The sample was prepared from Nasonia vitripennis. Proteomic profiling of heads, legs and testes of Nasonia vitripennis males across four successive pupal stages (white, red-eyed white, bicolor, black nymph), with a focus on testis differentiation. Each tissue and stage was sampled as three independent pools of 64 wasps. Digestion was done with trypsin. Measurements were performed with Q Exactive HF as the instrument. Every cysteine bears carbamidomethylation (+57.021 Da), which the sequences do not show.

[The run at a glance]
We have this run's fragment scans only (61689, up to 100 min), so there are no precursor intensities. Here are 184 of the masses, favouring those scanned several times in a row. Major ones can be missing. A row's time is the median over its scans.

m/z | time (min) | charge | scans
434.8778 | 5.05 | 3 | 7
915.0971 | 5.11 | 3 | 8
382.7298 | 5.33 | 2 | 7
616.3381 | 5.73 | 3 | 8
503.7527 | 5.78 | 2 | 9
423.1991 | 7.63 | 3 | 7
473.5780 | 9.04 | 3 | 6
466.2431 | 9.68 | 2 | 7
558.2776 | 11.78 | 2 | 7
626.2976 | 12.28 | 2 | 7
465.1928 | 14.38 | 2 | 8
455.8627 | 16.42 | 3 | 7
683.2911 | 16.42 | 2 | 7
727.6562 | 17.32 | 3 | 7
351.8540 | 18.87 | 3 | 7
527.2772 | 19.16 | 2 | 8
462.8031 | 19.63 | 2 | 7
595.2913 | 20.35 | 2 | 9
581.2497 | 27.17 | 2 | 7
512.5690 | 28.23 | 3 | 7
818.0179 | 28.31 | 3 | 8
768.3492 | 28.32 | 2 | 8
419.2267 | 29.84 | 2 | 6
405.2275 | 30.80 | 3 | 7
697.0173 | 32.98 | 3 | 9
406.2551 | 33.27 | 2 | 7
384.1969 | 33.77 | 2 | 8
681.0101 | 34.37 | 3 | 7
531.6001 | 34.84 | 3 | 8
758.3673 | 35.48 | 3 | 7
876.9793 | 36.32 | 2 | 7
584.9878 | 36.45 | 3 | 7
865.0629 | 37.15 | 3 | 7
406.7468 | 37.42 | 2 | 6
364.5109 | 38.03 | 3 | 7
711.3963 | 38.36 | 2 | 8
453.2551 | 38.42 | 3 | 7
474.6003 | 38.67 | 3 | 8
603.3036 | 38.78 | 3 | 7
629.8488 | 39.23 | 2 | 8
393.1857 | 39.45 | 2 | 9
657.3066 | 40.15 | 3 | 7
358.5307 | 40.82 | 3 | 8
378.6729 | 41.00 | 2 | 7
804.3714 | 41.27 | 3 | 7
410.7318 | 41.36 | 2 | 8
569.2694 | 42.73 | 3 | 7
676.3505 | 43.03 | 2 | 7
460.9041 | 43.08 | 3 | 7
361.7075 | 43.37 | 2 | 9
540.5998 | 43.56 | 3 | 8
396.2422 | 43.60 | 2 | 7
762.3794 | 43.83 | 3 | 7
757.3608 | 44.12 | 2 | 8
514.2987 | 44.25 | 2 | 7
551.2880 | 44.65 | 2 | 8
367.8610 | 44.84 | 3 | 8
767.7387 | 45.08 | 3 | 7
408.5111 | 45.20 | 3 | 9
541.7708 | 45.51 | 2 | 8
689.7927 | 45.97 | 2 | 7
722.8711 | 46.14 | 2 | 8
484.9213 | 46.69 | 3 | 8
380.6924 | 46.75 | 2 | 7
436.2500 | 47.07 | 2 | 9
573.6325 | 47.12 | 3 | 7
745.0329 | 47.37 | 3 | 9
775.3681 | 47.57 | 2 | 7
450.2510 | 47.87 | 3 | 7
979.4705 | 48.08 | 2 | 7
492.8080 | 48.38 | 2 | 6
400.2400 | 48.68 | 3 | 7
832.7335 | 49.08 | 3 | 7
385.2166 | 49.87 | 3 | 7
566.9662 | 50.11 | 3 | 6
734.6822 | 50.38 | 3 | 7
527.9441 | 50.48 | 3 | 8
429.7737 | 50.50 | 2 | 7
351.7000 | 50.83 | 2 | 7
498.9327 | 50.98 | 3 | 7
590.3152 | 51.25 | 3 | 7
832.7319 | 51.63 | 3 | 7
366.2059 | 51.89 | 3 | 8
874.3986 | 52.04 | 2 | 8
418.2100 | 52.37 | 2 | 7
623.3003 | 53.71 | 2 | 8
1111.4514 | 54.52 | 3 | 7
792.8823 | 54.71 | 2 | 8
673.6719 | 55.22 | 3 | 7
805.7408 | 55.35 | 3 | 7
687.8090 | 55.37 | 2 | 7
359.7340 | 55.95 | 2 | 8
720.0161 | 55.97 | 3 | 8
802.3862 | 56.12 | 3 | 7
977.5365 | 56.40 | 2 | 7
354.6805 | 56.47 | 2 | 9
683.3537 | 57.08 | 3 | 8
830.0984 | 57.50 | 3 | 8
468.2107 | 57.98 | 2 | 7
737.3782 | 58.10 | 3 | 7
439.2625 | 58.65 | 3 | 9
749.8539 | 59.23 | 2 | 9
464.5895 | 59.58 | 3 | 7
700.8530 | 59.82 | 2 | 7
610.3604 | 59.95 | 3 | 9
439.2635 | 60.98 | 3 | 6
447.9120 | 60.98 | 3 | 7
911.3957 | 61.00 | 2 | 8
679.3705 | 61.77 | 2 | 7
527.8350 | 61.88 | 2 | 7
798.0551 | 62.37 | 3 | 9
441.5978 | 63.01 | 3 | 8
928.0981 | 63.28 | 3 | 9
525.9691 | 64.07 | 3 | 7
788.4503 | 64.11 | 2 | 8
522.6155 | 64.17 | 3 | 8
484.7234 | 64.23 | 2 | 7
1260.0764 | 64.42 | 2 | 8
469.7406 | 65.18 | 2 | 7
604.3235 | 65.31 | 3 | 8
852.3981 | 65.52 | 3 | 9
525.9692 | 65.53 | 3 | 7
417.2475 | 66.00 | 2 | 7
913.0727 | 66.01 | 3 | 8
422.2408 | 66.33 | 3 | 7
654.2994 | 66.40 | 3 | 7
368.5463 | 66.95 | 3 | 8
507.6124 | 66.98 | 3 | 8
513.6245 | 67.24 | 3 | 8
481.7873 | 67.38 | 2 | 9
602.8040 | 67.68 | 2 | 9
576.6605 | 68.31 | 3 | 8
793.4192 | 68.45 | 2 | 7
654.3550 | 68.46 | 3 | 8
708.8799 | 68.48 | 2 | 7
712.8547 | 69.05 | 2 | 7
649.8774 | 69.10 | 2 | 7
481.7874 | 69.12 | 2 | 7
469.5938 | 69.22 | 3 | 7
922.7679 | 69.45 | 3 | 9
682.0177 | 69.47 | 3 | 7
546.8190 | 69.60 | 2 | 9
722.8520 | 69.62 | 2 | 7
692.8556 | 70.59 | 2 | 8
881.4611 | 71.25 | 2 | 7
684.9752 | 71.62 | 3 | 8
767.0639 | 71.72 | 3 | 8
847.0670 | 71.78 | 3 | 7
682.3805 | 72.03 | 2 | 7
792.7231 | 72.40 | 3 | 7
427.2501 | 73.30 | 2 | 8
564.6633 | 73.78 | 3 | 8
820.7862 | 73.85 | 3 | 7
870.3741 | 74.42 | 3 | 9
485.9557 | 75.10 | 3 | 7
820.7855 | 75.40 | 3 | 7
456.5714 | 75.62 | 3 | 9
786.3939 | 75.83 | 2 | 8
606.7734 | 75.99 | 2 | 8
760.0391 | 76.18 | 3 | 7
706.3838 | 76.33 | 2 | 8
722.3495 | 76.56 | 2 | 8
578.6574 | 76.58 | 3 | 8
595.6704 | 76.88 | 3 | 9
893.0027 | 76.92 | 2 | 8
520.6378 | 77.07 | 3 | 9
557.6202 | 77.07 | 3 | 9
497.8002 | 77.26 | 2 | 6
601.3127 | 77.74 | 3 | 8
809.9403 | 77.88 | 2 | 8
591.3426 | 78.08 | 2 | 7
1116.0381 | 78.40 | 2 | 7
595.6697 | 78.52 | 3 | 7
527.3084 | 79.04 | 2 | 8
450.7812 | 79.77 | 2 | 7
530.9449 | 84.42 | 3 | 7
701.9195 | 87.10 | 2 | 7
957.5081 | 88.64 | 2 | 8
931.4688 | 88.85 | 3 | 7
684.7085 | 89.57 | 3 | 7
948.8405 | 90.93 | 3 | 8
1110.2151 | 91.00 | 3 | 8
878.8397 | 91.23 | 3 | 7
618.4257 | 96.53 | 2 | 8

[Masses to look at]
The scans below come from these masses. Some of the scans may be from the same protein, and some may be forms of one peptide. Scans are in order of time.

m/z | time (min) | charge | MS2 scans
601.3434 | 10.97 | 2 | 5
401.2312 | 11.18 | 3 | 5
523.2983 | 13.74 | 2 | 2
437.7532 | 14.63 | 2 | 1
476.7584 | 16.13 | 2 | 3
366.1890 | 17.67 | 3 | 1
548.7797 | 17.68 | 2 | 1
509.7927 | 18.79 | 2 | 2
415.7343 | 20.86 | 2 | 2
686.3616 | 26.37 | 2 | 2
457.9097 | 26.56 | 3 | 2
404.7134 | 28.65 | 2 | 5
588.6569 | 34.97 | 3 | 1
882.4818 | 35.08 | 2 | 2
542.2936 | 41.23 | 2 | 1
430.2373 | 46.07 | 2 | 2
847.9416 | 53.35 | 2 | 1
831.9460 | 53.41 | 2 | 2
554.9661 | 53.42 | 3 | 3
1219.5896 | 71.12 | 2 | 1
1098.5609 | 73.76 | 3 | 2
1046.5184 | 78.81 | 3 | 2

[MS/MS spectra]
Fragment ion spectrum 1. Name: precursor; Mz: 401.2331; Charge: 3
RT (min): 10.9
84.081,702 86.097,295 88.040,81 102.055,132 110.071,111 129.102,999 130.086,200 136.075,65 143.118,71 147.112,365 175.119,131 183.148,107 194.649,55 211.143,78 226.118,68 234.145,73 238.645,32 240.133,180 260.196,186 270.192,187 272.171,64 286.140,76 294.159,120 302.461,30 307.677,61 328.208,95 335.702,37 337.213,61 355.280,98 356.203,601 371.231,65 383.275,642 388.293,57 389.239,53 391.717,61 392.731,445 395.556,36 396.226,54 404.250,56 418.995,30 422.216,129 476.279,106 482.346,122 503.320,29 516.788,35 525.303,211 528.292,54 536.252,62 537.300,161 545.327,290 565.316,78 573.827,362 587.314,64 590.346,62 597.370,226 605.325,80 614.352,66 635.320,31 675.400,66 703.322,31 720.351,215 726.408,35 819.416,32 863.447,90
Top hit: RIIVDENKSK
Estimated confidence: 0.99
Other contenders: none
Peak labels: 84.081 = immonium K-NH3; 86.097 = immonium L/I; 88.040 = immonium D; 102.055 = immonium E; 129.102 = y1-H2O; 130.086 = y1-NH3; 147.112 = y1; 234.145 = y2; 238.645 = y4^2+; 270.192 = b2; 294.159 = y5-H2O^2+; 355.280 = a3; 383.275 = b3; 395.556 = prec-NH3^3+; 476.279 = y4; 482.346 = b4; 528.292 = b9^2+; 587.314 = y5-H2O; 597.370 = b5; 605.325 = y5; 703.322 = y6-NH3; 720.351 = y6; 726.408 = b6; 819.416 = y7

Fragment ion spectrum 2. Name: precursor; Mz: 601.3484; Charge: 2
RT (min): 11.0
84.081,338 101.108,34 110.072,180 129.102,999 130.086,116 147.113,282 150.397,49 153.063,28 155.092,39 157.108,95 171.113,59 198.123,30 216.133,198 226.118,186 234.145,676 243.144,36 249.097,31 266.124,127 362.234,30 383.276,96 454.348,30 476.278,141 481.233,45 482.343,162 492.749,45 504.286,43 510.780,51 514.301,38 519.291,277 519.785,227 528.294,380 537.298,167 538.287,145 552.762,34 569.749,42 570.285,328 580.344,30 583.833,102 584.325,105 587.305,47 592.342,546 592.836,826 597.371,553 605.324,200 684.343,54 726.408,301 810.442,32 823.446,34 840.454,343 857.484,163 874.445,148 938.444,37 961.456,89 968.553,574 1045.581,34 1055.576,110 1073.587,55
Same neutral mass as scan 1, at another charge and at about the same time. The peaks in common include that scan's b4, b5, b6, b9^2+, y1, y2, y4 and y5.
Top hit: RIIVDENKSK
Estimated confidence: 0.99
Other contenders: none
Peak labels: 84.081 = immonium K-NH3; 101.108 = immonium K; 129.102 = y1-H2O; 130.086 = y1-NH3; 147.113 = y1; 216.133 = y2-H2O; 234.145 = y2; 243.144 = int NK; 362.234 = y3; 383.276 = b3; 454.348 = a4; 476.278 = y4; 482.343 = b4; 514.301 = y9-H2O^2+; 519.291 = b9-H2O^2+; 519.785 = b9-NH3^2+; 528.294 = b9^2+; 580.344 = b5-NH3; 587.305 = y5-H2O; 592.342 = prec-H2O^2+; 592.836 = prec-NH3^2+; 597.371 = b5; 605.324 = y5; 726.408 = b6; 840.454 = b7; 968.553 = b8; 1045.581 = y9; 1055.576 = b9

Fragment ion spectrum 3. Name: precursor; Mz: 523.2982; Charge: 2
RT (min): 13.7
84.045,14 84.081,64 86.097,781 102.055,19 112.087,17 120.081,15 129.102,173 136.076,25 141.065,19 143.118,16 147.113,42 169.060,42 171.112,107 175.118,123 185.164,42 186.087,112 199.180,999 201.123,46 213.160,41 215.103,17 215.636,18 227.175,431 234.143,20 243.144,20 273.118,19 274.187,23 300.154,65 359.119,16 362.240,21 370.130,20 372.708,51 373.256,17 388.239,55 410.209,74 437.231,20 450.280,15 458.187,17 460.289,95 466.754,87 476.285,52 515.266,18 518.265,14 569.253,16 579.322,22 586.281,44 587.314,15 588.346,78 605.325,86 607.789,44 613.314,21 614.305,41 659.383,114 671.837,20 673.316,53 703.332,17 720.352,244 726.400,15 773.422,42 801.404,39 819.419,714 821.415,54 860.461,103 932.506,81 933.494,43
Relative to scan 1, this peptide measures about 156.10 Da lighter. The peaks in common include that scan's y1, y2, y4, y5, y6 and y7. Shifted by that mass: that scan's b3 to 227.175 (b2 here).
Top hit: IIVDENKSK
Estimated confidence: 0.99
Other contenders: none
Peak labels: 84.045 = immonium E-H2O; 84.081 = immonium K-NH3; 86.097 = immonium L/I; 102.055 = immonium E; 129.102 = y1-H2O; 147.113 = y1; 185.164 = int IV-CO; 199.180 = a2; 213.160 = int IV; 215.103 = int VD; 227.175 = b2; 234.143 = y2; 243.144 = int NK; 359.119 = int DEN; 362.240 = y3; 410.209 = y7^2+; 458.187 = int VDEN; 466.754 = y8^2+; 476.285 = y4; 587.314 = y5-H2O; 605.325 = y5; 703.332 = y6-NH3; 720.352 = y6; 801.404 = y7-H2O; 819.419 = y7; 932.506 = y8

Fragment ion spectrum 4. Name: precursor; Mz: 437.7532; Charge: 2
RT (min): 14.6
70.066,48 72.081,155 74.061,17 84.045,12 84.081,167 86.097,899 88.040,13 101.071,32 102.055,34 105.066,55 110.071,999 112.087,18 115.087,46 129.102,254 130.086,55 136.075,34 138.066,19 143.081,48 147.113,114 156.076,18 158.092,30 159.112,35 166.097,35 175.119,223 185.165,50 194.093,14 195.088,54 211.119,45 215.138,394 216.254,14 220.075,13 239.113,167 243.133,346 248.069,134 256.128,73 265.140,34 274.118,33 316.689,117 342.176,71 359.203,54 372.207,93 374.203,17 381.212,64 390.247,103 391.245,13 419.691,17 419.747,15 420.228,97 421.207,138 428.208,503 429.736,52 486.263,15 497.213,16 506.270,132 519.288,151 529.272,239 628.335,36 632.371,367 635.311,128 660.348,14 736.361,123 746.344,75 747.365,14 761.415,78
Top hit: IELESKR
Estimated confidence: 0.98
Other contenders: none
Peak labels: 84.045 = immonium E-H2O; 84.081 = immonium K-NH3; 86.097 = immonium L/I; 102.055 = immonium E; 112.087 = immonium R-NH3; 158.092 = y1-NH3; 175.119 = y1; 215.138 = a2; 243.133 = b2; 316.689 = y5^2+; 372.207 = y6-H2O^2+; 381.212 = y6^2+; 390.247 = y3; 519.288 = y4; 632.371 = y5; 761.415 = y6
Probably mixed in: HTEFPSR (2+, m/z 437.21): 239.113 = b2; 359.203 = y3; 506.270 = y4; 635.311 = y5; 736.361 = y6

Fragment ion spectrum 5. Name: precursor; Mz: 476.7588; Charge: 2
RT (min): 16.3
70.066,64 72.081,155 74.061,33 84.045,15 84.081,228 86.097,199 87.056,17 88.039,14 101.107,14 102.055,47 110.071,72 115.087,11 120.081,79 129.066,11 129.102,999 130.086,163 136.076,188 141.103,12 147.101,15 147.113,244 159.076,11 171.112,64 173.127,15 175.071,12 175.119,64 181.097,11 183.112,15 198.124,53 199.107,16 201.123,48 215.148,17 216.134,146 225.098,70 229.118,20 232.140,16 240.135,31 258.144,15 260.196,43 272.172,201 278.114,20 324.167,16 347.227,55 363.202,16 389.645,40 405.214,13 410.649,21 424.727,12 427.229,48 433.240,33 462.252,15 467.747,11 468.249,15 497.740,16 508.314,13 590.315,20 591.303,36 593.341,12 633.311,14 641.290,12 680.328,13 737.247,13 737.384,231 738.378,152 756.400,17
Top hit: SKFENSLK
Estimated confidence: 0.99
Other contenders: none
Peak labels: 84.045 = immonium E-H2O; 84.081 = immonium K-NH3; 86.097 = immonium L/I; 87.056 = immonium N; 101.107 = immonium K; 102.055 = immonium E; 120.081 = immonium F; 129.102 = y1-H2O; 130.086 = y1-NH3; 147.113 = y1; 198.124 = b2-H2O; 199.107 = b2-NH3; 216.134 = b2; 260.196 = y2; 347.227 = y3; 363.202 = b3; 405.214 = int KFE; 424.727 = y7-NH3^2+; 433.240 = y7^2+; 467.747 = prec-H2O^2+; 468.249 = prec-NH3^2+; 590.315 = y5; 737.384 = y6

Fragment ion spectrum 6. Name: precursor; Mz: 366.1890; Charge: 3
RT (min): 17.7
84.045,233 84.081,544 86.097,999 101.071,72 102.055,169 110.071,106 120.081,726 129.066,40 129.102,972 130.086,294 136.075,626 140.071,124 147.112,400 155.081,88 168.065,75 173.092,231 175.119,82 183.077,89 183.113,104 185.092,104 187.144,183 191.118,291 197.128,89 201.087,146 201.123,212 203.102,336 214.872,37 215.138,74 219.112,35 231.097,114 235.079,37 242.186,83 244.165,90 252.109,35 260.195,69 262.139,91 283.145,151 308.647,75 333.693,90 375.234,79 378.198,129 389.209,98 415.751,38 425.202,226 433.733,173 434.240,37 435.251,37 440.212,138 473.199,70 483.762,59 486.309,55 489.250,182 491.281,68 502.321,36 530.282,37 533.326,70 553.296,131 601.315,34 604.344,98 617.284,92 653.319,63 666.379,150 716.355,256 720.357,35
Top hit: TEAELKYDK
Estimated confidence: 0.99
Other contenders: none
Peak labels: 84.045 = immonium E-H2O; 84.081 = immonium K-NH3; 86.097 = immonium L/I; 102.055 = immonium E; 129.102 = y1-H2O; 130.086 = y1-NH3; 136.075 = immonium Y; 147.112 = y1; 203.102 = a2; 231.097 = b2; 262.139 = y2; 333.693 = y5^2+; 389.209 = y6-H2O^2+; 425.202 = y3; 433.733 = y7^2+; 489.250 = y8-H2O^2+; 553.296 = y4; 666.379 = y5

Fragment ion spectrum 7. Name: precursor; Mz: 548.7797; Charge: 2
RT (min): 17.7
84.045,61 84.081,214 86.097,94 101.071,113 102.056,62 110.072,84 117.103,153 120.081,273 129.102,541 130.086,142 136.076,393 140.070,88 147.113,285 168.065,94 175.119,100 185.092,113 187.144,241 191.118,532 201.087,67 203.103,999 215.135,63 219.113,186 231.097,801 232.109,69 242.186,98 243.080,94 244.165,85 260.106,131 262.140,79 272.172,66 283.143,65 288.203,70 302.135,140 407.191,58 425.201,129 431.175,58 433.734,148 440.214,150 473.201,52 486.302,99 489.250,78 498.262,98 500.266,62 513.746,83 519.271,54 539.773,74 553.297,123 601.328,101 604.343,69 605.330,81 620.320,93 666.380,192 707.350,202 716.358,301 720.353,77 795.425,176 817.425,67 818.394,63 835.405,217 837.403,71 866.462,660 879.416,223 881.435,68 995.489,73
The same neutral mass as scan 6, in a different charge state and at about the same time. Shared peaks include scan 6's b2, y1, y2, y3, y4, y5 and y7^2+.
Top hit: TEAELKYDK
Estimated confidence: 0.99
Other contenders: none
Peak labels: 84.045 = immonium E-H2O; 84.081 = immonium K-NH3; 86.097 = immonium L/I; 102.056 = immonium E; 129.102 = y1-H2O; 130.086 = y1-NH3; 136.076 = immonium Y; 147.113 = y1; 201.087 = int EA; 203.103 = a2; 231.097 = b2; 242.186 = int LK; 262.140 = y2; 302.135 = b3; 407.191 = y3-H2O; 425.201 = y3; 431.175 = b4; 433.734 = y7^2+; 489.250 = y8-H2O^2+; 498.262 = y8^2+; 539.773 = prec-H2O^2+; 553.297 = y4; 666.380 = y5; 795.425 = y6; 818.394 = b7-NH3; 866.462 = y7
Probably mixed in: VCQSTAICR (2+, m/z 547.76): 175.119 = y1; 260.106 = b2; 519.271 = y4; 620.320 = y5; 707.350 = y6; 835.405 = y7

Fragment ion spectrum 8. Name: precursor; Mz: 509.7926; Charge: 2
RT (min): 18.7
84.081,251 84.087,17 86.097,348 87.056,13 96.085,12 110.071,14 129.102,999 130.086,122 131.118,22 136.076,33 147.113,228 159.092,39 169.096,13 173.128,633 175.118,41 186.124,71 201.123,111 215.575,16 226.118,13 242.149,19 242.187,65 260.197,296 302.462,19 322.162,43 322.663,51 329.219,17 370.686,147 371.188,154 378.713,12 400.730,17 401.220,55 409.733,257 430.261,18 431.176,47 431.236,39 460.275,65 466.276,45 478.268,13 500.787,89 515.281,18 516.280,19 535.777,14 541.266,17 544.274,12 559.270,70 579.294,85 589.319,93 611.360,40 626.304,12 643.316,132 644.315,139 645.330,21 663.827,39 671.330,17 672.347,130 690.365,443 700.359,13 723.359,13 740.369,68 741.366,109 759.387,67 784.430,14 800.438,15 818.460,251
Top hit: SLKTEAELK
Estimated confidence: 0.99
Other contenders: none
Peak labels: 84.081 = immonium K-NH3; 86.097 = immonium L/I; 129.102 = y1-H2O; 130.086 = y1-NH3; 147.113 = y1; 173.128 = a2; 201.123 = b2; 242.187 = y2-H2O; 260.197 = y2; 329.219 = b3; 371.188 = b7-H2O^2+; 400.730 = y7-H2O^2+; 401.220 = y7-NH3^2+; 409.733 = y7^2+; 430.261 = b4; 431.176 = int TEAE; 460.275 = y4; 466.276 = y8^2+; 500.787 = prec-H2O^2+; 589.319 = y5; 690.365 = y6; 759.387 = b7; 818.460 = y7

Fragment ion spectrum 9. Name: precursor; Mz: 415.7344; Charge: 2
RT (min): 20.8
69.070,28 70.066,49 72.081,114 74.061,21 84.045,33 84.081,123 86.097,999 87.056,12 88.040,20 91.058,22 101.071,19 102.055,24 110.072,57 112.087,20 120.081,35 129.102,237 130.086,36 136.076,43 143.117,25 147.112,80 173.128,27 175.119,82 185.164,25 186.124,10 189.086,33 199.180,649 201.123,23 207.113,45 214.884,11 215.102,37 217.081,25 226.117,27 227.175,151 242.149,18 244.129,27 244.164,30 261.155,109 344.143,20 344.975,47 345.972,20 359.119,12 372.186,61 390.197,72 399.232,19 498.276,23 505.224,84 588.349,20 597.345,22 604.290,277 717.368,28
Relative to scan 3, the neutral mass is about 215.13 Da lighter. Recurring here: that scan's b2 and y1. Moved by the same mass: that scan's y4 to 261.155 (y2 here), y5 to 390.197 (y3 here), y6 to 505.224 (y4 here), y7 to 604.290 (y5 here).
Top hit: IIVDENK
Estimated confidence: 0.99
Other contenders: none
Peak labels: 72.081 = immonium V; 84.045 = immonium E-H2O; 84.081 = immonium K-NH3; 86.097 = immonium L/I; 87.056 = immonium N; 88.040 = immonium D; 102.055 = immonium E; 129.102 = y1-H2O; 130.086 = y1-NH3; 147.112 = y1; 199.180 = a2; 215.102 = int VD; 227.175 = b2; 244.129 = y2-NH3; 261.155 = y2; 344.143 = int VDE; 359.119 = int DEN; 372.186 = y3-H2O; 390.197 = y3; 505.224 = y4; 604.290 = y5

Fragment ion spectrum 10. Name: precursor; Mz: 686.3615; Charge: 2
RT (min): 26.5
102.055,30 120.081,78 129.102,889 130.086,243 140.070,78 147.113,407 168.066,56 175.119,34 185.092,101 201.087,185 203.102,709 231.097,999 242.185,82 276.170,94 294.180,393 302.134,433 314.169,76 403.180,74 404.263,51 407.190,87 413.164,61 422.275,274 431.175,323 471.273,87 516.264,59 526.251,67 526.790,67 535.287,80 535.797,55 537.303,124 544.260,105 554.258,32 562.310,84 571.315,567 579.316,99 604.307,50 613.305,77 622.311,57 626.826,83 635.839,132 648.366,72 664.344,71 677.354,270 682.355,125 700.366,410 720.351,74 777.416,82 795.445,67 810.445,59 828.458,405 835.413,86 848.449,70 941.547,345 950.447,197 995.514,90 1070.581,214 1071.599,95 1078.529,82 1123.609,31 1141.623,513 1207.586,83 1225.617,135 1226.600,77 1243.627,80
Against scan 6, this peptide measures about 275.16 Da heavier. The peaks in common include that scan's b2 and y1. Moved by the same mass, divided by the ion's charge: that scan's y2 to 537.303 (y4 here), y3 to 700.366 (y5 here), y4 to 828.458 (y6 here), y5 to 941.547 (y7 here), y5^2+ to 471.273 (y7^2+ here).
Top hit: TEAELKYDKFK
Estimated confidence: 0.99
Other contenders: none
Peak labels: 102.055 = immonium E; 120.081 = immonium F; 129.102 = y1-H2O; 130.086 = y1-NH3; 147.113 = y1; 201.087 = int EA; 203.102 = a2; 231.097 = b2; 242.185 = int LK; 276.170 = y2-H2O; 294.180 = y2; 302.134 = b3; 314.169 = int AEL; 403.180 = a4; 404.263 = y3-H2O; 407.190 = int KYD; 413.164 = b4-H2O; 422.275 = y3; 431.175 = b4; 471.273 = y7^2+; 516.264 = a5; 526.251 = b5-H2O; 526.790 = y8-H2O^2+; 535.287 = int KYDK; 535.797 = y8^2+; 537.303 = y4; 544.260 = b5; 554.258 = int YDKF; 562.310 = y9-H2O^2+; 571.315 = y9^2+; 604.307 = b10-H2O^2+; 613.305 = b10^2+; 626.826 = y10-H2O^2+; 635.839 = y10^2+; 677.354 = prec-H2O^2+; 682.355 = y5-H2O; 700.366 = y5; 810.445 = y6-H2O; 828.458 = y6; 835.413 = b7; 941.547 = y7; 950.447 = b8; 1070.581 = y8; 1078.529 = b9; 1123.609 = y9-H2O; 1141.623 = y9; 1207.586 = b10-H2O; 1225.617 = b10

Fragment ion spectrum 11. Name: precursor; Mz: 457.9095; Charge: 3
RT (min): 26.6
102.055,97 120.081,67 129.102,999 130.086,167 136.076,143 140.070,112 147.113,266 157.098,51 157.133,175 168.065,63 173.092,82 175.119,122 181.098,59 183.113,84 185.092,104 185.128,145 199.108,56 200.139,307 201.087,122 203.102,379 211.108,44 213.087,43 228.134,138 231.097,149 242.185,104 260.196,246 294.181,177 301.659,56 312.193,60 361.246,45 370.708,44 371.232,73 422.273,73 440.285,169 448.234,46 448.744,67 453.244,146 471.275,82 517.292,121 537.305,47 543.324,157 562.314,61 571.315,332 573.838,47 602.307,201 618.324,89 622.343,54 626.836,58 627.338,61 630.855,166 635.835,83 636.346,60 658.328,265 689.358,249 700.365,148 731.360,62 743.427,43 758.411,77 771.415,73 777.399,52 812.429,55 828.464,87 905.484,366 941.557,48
Same neutral mass as scan 10, at another charge and at about the same time. Shared peaks include that scan's y2, y3, y4, y5, y6, y7^2+, y9^2+ and y10^2+.
Top hit: TEAELKYDKFK
Estimated confidence: 0.99
Other contenders: none
Peak labels: 102.055 = immonium E; 120.081 = immonium F; 129.102 = y1-H2O; 130.086 = y1-NH3; 136.076 = immonium Y; 147.113 = y1; 203.102 = a2; 213.087 = b2-H2O; 231.097 = b2; 294.181 = y2; 422.273 = y3; 471.275 = y7^2+; 537.305 = y4; 562.314 = y9-H2O^2+; 571.315 = y9^2+; 626.836 = y10-H2O^2+; 627.338 = y10-H2O^2+ isotope; 635.835 = y10^2+; 700.365 = y5; 828.464 = y6

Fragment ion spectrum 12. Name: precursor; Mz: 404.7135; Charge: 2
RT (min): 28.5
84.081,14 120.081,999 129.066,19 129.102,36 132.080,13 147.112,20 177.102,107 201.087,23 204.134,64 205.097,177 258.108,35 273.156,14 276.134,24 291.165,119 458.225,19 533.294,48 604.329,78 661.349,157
Top hit: FGAELSGK
Estimated confidence: 0.99
Other contenders: none
Peak labels: 84.081 = immonium K-NH3; 120.081 = immonium F; 129.066 = int GA; 129.102 = y1-H2O; 147.112 = y1; 177.102 = a2; 201.087 = int AE; 204.134 = y2; 205.097 = b2; 258.108 = int GAE; 273.156 = y3-H2O; 276.134 = b3; 291.165 = y3; 533.294 = y5; 604.329 = y6; 661.349 = y7

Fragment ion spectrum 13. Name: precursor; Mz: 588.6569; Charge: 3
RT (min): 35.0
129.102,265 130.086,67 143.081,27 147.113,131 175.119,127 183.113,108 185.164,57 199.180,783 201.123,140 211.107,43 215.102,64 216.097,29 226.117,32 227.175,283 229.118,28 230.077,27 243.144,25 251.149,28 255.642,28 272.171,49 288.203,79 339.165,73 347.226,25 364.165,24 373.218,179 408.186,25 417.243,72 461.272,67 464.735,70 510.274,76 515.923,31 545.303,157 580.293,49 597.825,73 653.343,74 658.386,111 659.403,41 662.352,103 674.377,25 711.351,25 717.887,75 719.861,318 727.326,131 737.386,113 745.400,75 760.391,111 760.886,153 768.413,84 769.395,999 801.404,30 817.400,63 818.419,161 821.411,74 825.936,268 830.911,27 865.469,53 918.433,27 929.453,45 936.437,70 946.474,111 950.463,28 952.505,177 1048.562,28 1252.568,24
Compared with scan 3, the neutral mass is about 718.37 Da heavier. Recurring here: that scan's b2 and y1. Moved by the same mass, divided by the ion's charge: scan 3's y2 to 952.505 (y8 here), y7^2+ to 769.395 (y13^2+ here), y8^2+ to 825.936 (y14^2+ here).
Top hit: IIVDENKSKFENSLK
Estimated confidence: 0.99
Other contenders: none
Peak labels: 129.102 = y1-H2O; 130.086 = y1-NH3; 147.113 = y1; 183.113 = int SL-H2O; 199.180 = a2; 201.123 = int SL; 215.102 = int VD; 227.175 = b2; 243.144 = int NK; 347.226 = y3; 461.272 = y4; 597.825 = y10^2+; 653.343 = y11-H2O^2+; 662.352 = y11^2+; 711.351 = y12-NH3^2+; 719.861 = y12^2+; 737.386 = y6; 760.391 = y13-H2O^2+; 760.886 = y13-NH3^2+; 769.395 = y13^2+; 825.936 = y14^2+; 865.469 = y7; 952.505 = y8

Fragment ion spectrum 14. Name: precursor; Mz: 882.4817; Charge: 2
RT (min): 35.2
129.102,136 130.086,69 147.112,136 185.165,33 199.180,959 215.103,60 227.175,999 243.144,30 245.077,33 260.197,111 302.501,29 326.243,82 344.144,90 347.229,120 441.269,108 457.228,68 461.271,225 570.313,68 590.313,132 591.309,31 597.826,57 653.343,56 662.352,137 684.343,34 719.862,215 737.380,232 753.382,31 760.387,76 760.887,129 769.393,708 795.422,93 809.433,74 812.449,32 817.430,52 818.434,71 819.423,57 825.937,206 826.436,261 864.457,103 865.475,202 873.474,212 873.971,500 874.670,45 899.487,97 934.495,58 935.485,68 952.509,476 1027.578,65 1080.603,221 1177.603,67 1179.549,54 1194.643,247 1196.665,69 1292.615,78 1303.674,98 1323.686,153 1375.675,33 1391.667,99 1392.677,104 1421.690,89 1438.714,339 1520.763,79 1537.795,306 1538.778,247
Same neutral mass as scan 13, at another charge and at about the same time. The peaks in common include that scan's y6, y7, y8, y10^2+, y11^2+, y12^2+, y13^2+ and y14^2+.
Top hit: IIVDENKSKFENSLK
Estimated confidence: 0.99
Other contenders: none
Peak labels: 129.102 = y1-H2O; 130.086 = y1-NH3; 147.112 = y1; 199.180 = a2; 215.103 = int VD; 227.175 = b2; 243.144 = int NK; 245.077 = int DE; 260.197 = y2; 326.243 = b3; 344.144 = int VDE; 347.229 = y3; 441.269 = b4; 457.228 = int IVDE; 461.271 = y4; 570.313 = b5; 590.313 = y5; 597.826 = y10^2+; 653.343 = y11-H2O^2+; 662.352 = y11^2+; 719.862 = y12^2+; 737.380 = y6; 760.387 = y13-H2O^2+; 760.887 = y13-NH3^2+; 769.393 = y13^2+; 795.422 = b7-NH3; 809.433 = b14^2+; 812.449 = b7; 817.430 = y14-NH3^2+; 825.937 = y14^2+; 826.436 = y14^2+ isotope; 865.475 = y7; 873.474 = prec-H2O^2+; 873.971 = prec-NH3^2+; 899.487 = b8; 934.495 = y8-H2O; 935.485 = y8-NH3; 952.509 = y8; 1027.578 = b9; 1080.603 = y9; 1194.643 = y10; 1323.686 = y11; 1421.690 = y12-NH3; 1438.714 = y12; 1520.763 = y13-NH3; 1537.795 = y13

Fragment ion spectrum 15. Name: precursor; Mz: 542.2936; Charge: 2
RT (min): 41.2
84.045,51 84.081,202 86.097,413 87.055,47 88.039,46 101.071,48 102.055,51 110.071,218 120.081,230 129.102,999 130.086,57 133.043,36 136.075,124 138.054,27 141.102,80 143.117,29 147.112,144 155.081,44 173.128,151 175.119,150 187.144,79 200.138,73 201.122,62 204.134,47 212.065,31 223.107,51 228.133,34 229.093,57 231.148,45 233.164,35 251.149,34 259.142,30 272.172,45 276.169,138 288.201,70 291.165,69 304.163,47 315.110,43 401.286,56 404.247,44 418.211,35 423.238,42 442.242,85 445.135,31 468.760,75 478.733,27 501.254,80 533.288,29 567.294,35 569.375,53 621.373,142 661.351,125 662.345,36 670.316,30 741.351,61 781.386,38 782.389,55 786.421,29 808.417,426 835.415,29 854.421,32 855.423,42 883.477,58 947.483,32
Relative to scan 12, this peptide measures about 275.16 Da heavier. Recurring here: scan 12's y1, y2, y3, y5 and y7.
Top hit: FKFGAELSGK
Estimated confidence: 0.99
Other contenders: none
Peak labels: 84.045 = immonium E-H2O; 84.081 = immonium K-NH3; 86.097 = immonium L/I; 102.055 = immonium E; 120.081 = immonium F; 129.102 = y1-H2O; 130.086 = y1-NH3; 147.112 = y1; 204.134 = y2; 259.142 = b2-NH3; 276.169 = b2; 291.165 = y3; 404.247 = y4; 423.238 = b3; 468.760 = y9^2+; 533.288 = y5; 661.351 = y7; 808.417 = y8

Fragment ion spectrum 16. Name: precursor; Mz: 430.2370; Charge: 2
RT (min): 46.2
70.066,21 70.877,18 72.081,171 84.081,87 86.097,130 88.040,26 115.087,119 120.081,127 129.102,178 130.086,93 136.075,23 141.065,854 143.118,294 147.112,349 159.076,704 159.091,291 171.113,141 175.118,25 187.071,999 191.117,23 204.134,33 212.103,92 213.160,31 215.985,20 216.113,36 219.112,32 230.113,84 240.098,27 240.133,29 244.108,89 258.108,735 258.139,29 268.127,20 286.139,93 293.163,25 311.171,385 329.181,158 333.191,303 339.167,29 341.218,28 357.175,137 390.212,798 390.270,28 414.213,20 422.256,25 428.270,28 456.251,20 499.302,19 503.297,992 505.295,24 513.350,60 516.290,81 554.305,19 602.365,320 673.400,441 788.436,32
Top hit: ADAVIGWK
Estimated confidence: 0.99
Other contenders: none
Peak labels: 72.081 = immonium V; 84.081 = immonium K-NH3; 86.097 = immonium L/I; 88.040 = immonium D; 129.102 = y1-H2O; 130.086 = y1-NH3; 143.118 = int AV-CO; 147.112 = y1; 159.076 = a2; 159.091 = immonium W; 171.113 = int AV; 187.071 = b2; 213.160 = int VI; 216.113 = int GW-CO; 230.113 = a3; 240.098 = b3-H2O; 244.108 = int GW; 258.108 = b3; 286.139 = int DAV; 329.181 = a4; 333.191 = y2; 339.167 = b4-H2O; 341.218 = int AVIG; 357.175 = b4; 390.212 = y3; 503.297 = y4; 602.365 = y5; 673.400 = y6

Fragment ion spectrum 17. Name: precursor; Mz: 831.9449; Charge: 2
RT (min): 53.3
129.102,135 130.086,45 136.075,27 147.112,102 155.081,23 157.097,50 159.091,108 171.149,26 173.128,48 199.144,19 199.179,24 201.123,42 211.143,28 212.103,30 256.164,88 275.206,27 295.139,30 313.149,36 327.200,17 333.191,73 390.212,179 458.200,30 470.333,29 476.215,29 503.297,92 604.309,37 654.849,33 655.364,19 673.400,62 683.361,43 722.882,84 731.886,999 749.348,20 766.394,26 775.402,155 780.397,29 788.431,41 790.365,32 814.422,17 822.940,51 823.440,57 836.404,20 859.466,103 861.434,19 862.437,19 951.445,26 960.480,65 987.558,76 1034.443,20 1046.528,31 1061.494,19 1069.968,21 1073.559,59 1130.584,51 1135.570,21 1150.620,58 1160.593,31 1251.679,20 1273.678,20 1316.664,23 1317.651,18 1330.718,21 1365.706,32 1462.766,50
Compared with scan 16, the neutral mass is about 803.42 Da heavier. The peaks in common include that scan's y1, y2, y3, y4 and y6. Moved by the same mass: scan 16's b4 to 1160.593 (b12 here).
Top hit: LSPGGTYKADAVIGWK
Estimated confidence: 0.99
Other contenders: none
Peak labels: 129.102 = y1-H2O; 130.086 = y1-NH3; 136.075 = immonium Y; 147.112 = y1; 155.081 = int PG; 159.091 = immonium W; 173.128 = a2; 201.123 = b2; 212.103 = int PGG; 313.149 = int PGGT; 333.191 = y2; 390.212 = y3; 476.215 = int PGGTY; 503.297 = y4; 604.309 = int PGGTYK; 654.849 = y12^2+; 673.400 = y6; 683.361 = y13^2+; 722.882 = y14-H2O^2+; 731.886 = y14^2+; 766.394 = y15-H2O^2+; 775.402 = y15^2+; 788.431 = y7; 822.940 = prec-H2O^2+; 823.440 = prec-H2O^2+ isotope; 859.466 = y8; 987.558 = y9; 1150.620 = y10; 1160.593 = b12; 1251.679 = y11; 1273.678 = b13; 1365.706 = y13; 1462.766 = y14

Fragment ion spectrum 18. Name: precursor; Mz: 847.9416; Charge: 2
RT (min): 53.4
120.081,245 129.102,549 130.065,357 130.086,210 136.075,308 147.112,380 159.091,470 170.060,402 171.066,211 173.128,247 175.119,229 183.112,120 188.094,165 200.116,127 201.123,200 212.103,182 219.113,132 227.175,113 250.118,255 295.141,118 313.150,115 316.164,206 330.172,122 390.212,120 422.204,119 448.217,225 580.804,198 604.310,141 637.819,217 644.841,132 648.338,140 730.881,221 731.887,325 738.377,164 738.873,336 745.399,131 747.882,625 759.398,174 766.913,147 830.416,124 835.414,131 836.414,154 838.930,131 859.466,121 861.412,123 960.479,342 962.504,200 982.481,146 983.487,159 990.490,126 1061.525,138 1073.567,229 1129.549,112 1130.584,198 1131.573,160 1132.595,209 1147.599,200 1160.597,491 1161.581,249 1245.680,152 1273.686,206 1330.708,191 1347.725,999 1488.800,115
Top hit: LSPGGTYKADAVIGW(+31.99)K
Estimated confidence: 0.40
Other contenders: none
Peak labels: 129.102 = y1-H2O; 130.086 = y1-NH3; 136.075 = immonium Y; 147.112 = y1; 159.091 = immonium W; 173.128 = a2; 183.112 = b2-H2O; 201.123 = b2; 212.103 = int PGG; 313.150 = int PGGT; 422.204 = y3; 580.804 = b12^2+; 604.310 = int PGGTYK; 738.873 = y14-H2O^2+; 747.882 = y14^2+; 838.930 = prec-H2O^2+; 990.490 = b10; 1061.525 = b11; 1132.595 = a12; 1160.597 = b12; 1245.680 = a13; 1273.686 = b13; 1330.708 = b14

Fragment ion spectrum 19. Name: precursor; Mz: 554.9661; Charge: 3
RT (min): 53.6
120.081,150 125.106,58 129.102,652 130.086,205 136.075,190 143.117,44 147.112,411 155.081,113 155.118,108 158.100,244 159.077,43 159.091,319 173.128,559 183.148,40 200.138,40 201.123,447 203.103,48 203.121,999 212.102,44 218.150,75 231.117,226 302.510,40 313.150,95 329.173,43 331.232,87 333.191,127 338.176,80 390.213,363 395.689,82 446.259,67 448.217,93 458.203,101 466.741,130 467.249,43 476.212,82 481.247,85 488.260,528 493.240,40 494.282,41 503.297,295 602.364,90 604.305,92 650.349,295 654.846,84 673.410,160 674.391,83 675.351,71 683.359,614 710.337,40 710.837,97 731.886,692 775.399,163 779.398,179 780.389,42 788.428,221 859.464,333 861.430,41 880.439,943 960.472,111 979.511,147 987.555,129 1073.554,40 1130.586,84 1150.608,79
Same neutral mass as scan 17, at another charge and at about the same time. Recurring here: that scan's y4, y7, y8, y9, y12^2+, y13^2+, y14^2+ and y15^2+.
Top hit: LSPGGTYKADAVIGWK
Estimated confidence: 0.99
Other contenders: none
Peak labels: 129.102 = y1-H2O; 130.086 = y1-NH3; 136.075 = immonium Y; 147.112 = y1; 155.081 = int PG; 159.077 = int GT; 159.091 = immonium W; 173.128 = a2; 200.138 = int KA; 201.123 = b2; 212.102 = int PGG; 313.150 = int PGGT; 333.191 = y2; 390.213 = y3; 476.212 = int PGGTY; 488.260 = y14^3+; 494.282 = y9^2+; 503.297 = y4; 602.364 = y5; 604.305 = int PGGTYK; 654.846 = y12^2+; 683.359 = y13^2+; 731.886 = y14^2+; 775.399 = y15^2+; 788.428 = y7; 859.464 = y8; 987.555 = y9
Probably mixed in: MVTEGFDLAK (2+, m/z 555.78): 218.150 = y2; 231.117 = b2; 331.232 = y3; 446.259 = y4; 650.349 = y6; 880.439 = y8; 979.511 = y9

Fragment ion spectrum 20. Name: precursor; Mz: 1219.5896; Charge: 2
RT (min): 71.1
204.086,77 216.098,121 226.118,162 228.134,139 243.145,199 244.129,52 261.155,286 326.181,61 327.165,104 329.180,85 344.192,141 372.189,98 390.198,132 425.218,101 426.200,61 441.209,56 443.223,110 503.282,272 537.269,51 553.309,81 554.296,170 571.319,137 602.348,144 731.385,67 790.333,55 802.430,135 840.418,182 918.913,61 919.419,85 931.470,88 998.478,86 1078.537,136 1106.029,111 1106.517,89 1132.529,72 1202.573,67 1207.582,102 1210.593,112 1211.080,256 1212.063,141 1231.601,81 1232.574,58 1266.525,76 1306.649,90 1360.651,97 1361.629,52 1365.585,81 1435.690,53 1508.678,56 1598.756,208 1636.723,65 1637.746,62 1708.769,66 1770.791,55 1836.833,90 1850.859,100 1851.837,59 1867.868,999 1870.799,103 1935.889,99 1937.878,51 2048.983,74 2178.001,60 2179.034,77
Top hit: INTNKPGDYEVEFEAEVLENK
Estimated confidence: 0.99
Other contenders: none
Peak labels: 216.098 = int NT; 228.134 = b2; 243.145 = y2-H2O; 244.129 = y2-NH3; 261.155 = y2; 326.181 = int TNK-H2O; 329.180 = b3; 344.192 = int TNK; 372.189 = y3-H2O; 390.198 = y3; 425.218 = b4-H2O; 426.200 = b4-NH3; 443.223 = b4; 503.282 = y4; 553.309 = b5-H2O; 554.296 = b5-NH3; 571.319 = b5; 602.348 = y5; 731.385 = y6; 802.430 = y7; 840.418 = b8; 918.913 = b16^2+; 919.419 = b16^2+ isotope; 931.470 = y8; 998.478 = y17^2+; 1078.537 = y9; 1106.029 = y19^2+; 1132.529 = b10; 1207.582 = y10; 1210.593 = prec-H2O^2+; 1211.080 = prec-NH3^2+; 1231.601 = b11; 1306.649 = y11; 1360.651 = b12; 1435.690 = y12; 1598.756 = y13; 1636.723 = b14; 1770.791 = y15; 1836.833 = b16; 1867.868 = y16; 1935.889 = b17; 2048.983 = b18; 2178.001 = b19

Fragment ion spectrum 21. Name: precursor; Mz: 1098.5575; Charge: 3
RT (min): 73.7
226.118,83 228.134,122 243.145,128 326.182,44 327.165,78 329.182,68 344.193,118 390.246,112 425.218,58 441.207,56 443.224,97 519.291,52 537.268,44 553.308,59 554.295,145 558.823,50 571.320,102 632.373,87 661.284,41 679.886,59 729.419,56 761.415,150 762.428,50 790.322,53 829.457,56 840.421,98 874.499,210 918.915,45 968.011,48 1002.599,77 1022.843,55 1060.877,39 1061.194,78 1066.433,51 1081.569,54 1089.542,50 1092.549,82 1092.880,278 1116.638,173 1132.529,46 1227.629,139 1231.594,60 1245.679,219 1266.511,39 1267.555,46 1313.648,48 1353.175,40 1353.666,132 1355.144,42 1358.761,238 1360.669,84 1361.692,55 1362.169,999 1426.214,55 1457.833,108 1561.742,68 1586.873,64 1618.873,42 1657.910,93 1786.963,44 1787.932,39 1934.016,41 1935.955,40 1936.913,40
Relative to scan 20, the neutral mass is about 855.49 Da heavier. The peaks in common include that scan's b2, b3, b4, b5, b8, b10, b11 and b16^2+. Shifted by that mass: that scan's y2 to 1116.638 (y9 here), y3 to 1245.679 (y10 here), y4 to 1358.761 (y11 here), y5 to 1457.833 (y12 here), y6 to 1586.873 (y13 here).
Top hit: INTNKPGDYEVEFEAEVLENKIELESKR
Estimated confidence: 0.99
Other contenders: none
Peak labels: 228.134 = b2; 243.145 = int NK; 326.182 = int TNK-H2O; 329.182 = b3; 344.193 = int TNK; 390.246 = y3; 425.218 = b4-H2O; 443.224 = b4; 519.291 = y4; 553.308 = b5-H2O; 554.295 = b5-NH3; 558.823 = y9^2+; 571.320 = b5; 632.373 = y5; 661.284 = int PGDYEV; 679.886 = y11^2+; 729.419 = y12^2+; 761.415 = y6; 829.457 = y14^2+; 840.421 = b8; 874.499 = y7; 918.915 = b16^2+; 1002.599 = y8; 1022.843 = y26^3+; 1081.569 = y18^2+; 1092.549 = prec-H2O^3+; 1092.880 = prec-NH3^3+; 1116.638 = y9; 1132.529 = b10; 1227.629 = y20^2+; 1231.594 = b11; 1245.679 = y10; 1313.648 = y22^2+; 1353.175 = y23-H2O^2+; 1353.666 = y23-NH3^2+; 1358.761 = y11; 1362.169 = y23^2+; 1426.214 = y24^2+; 1457.833 = y12; 1586.873 = y13; 1657.910 = y14; 1786.963 = y15; 1934.016 = y16

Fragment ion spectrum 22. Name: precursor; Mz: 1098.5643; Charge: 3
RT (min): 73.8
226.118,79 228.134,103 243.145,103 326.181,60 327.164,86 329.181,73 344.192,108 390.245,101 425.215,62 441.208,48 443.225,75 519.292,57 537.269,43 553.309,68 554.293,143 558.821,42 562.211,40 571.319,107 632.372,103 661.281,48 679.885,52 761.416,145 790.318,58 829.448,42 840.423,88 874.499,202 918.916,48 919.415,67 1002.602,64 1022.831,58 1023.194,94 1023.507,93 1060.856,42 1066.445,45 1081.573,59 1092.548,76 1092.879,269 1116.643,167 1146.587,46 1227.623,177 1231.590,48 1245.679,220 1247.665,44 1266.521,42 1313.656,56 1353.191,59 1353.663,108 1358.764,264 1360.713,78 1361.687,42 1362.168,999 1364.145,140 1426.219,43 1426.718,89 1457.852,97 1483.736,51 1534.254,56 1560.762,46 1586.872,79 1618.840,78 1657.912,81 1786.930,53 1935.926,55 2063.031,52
The same precursor as scan 21 and at about the same time. Shared peaks include that scan's y11^2+, y13, y14, y18^2+, y20^2+, y22^2+, y23^2+ and y24^2+.
Top hit: INTNKPGDYEVEFEAEVLENKIELESKR
Estimated confidence: 0.90
Other contenders: none
Peak labels: 228.134 = b2; 243.145 = int NK; 326.181 = b6-NH3^2+; 329.181 = b3; 344.192 = int TNK; 390.245 = y3; 425.215 = b4-H2O; 443.225 = b4; 519.292 = y4; 553.309 = b5-H2O; 554.293 = b5-NH3; 558.821 = y9^2+; 562.211 = int PGDYE; 571.319 = b5; 632.372 = y5; 661.281 = int PGDYEV; 679.885 = y11^2+; 761.416 = y6; 840.423 = b8; 874.499 = y7; 918.916 = b16^2+; 919.415 = b16^2+ isotope; 1002.602 = y8; 1060.856 = y27^3+; 1081.573 = y18^2+; 1092.548 = prec-H2O^3+; 1092.879 = prec-NH3^3+; 1116.643 = y9; 1227.623 = y20^2+; 1231.590 = b11; 1245.679 = y10; 1313.656 = y22^2+; 1353.663 = y23-NH3^2+; 1358.764 = y11; 1362.168 = y23^2+; 1426.219 = y24^2+; 1426.718 = y24^2+ isotope; 1586.872 = y13; 1657.912 = y14

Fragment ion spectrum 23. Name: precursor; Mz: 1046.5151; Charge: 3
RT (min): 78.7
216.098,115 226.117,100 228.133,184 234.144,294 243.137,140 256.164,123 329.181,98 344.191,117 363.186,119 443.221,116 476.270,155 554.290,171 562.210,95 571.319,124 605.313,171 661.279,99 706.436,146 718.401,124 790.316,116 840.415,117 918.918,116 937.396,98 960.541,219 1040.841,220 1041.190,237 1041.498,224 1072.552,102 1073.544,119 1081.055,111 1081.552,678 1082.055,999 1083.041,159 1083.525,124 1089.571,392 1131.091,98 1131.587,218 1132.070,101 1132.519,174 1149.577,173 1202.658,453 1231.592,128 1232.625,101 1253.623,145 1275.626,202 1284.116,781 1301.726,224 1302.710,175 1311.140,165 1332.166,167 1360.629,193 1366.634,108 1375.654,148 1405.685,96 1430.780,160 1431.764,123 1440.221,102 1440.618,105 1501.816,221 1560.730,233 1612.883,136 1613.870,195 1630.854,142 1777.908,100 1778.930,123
Relative to scan 21, this peptide measures about 156.13 Da lighter. Recurring here: scan 21's b2, b3, b4, b5, b8, b10, b11 and b16^2+. Shifted by that mass: scan 21's y10 to 1089.571 (y9 here), y11 to 1202.658 (y10 here), y12 to 1301.726 (y11 here), y15 to 1630.854 (y14 here), y16 to 1777.908 (y15 here).
Top hit: INTNKPGDYEVEFEAEVLENKIELESK
Estimated confidence: 0.90
Other contenders: none
Peak labels: 216.098 = int NT; 228.133 = b2; 234.144 = y2; 329.181 = b3; 344.191 = int TNK; 363.186 = y3; 443.221 = b4; 476.270 = y4; 554.290 = b5-NH3; 562.210 = int PGDYE; 571.319 = b5; 605.313 = y5; 661.279 = int PGDYEV; 718.401 = y6; 840.415 = b8; 918.918 = b16^2+; 960.541 = y8; 1040.841 = prec-NH3^3+; 1072.552 = y9-NH3; 1089.571 = y9; 1132.519 = b10; 1149.577 = y19^2+; 1202.658 = y10; 1231.592 = b11; 1275.626 = y22-NH3^2+; 1284.116 = y22^2+; 1301.726 = y11; 1360.629 = b12; 1430.780 = y12; 1501.816 = y13; 1630.854 = y14; 1777.908 = y15

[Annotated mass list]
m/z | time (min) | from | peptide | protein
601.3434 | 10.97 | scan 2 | RIIVDENKSK | Apolipophorins (A0A7M7G5E8)
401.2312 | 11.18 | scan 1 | RIIVDENKSK | Apolipophorins (A0A7M7G5E8)
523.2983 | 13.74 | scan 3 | IIVDENKSK | Apolipophorins (A0A7M7G5E8)
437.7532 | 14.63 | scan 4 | IELESKR | Apolipophorins (A0A7M7G5E8)
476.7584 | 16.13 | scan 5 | SKFENSLK | Apolipophorins (A0A7M7G5E8)
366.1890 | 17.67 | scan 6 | TEAELKYDK | Apolipophorins (A0A7M7G5E8)
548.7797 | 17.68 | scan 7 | TEAELKYDK | Apolipophorins (A0A7M7G5E8)
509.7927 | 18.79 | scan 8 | SLKTEAELK | Apolipophorins (A0A7M7G5E8)
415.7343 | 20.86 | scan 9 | IIVDENK | Apolipophorins (A0A7M7G5E8)
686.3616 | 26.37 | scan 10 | TEAELKYDKFK | Apolipophorins (A0A7M7G5E8)
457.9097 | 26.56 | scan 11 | TEAELKYDKFK | Apolipophorins (A0A7M7G5E8)
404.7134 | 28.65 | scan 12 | FGAELSGK | Apolipophorins (A0A7M7G5E8)
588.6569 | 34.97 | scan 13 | IIVDENKSKFENSLK | Apolipophorins (A0A7M7G5E8)
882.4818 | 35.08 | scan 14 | IIVDENKSKFENSLK | Apolipophorins (A0A7M7G5E8)
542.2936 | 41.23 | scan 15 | FKFGAELSGK | Apolipophorins (A0A7M7G5E8)
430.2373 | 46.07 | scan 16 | ADAVIGWK | Apolipophorins (A0A7M7G5E8)
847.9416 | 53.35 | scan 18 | LSPGGTYKADAVIGW(+31.99)K (only a guess) | Apolipophorins (A0A7M7G5E8), if the peptide is right
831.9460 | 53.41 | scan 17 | LSPGGTYKADAVIGWK | Apolipophorins (A0A7M7G5E8)
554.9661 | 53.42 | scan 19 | LSPGGTYKADAVIGWK | Apolipophorins (A0A7M7G5E8)
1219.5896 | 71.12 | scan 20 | INTNKPGDYEVEFEAEVLENK | Apolipophorins (A0A7M7G5E8)
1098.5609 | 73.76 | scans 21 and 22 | INTNKPGDYEVEFEAEVLENKIELESKR | Apolipophorins (A0A7M7G5E8)
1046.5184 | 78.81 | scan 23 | INTNKPGDYEVEFEAEVLENKIELESK | Apolipophorins (A0A7M7G5E8)

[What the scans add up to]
- Scans 1, 2, 3, 4, 5, 6, 7, 8, 9, 10, 11, 12, 13, 14, 15, 16, 17, 19, 20, 21, 22 and 23: 16 peptides of Apolipophorins (100120378, A0A7M7G5E8). These scans cover residues 1284-1364 of its 3385 residues. Scan 18 may belong here too.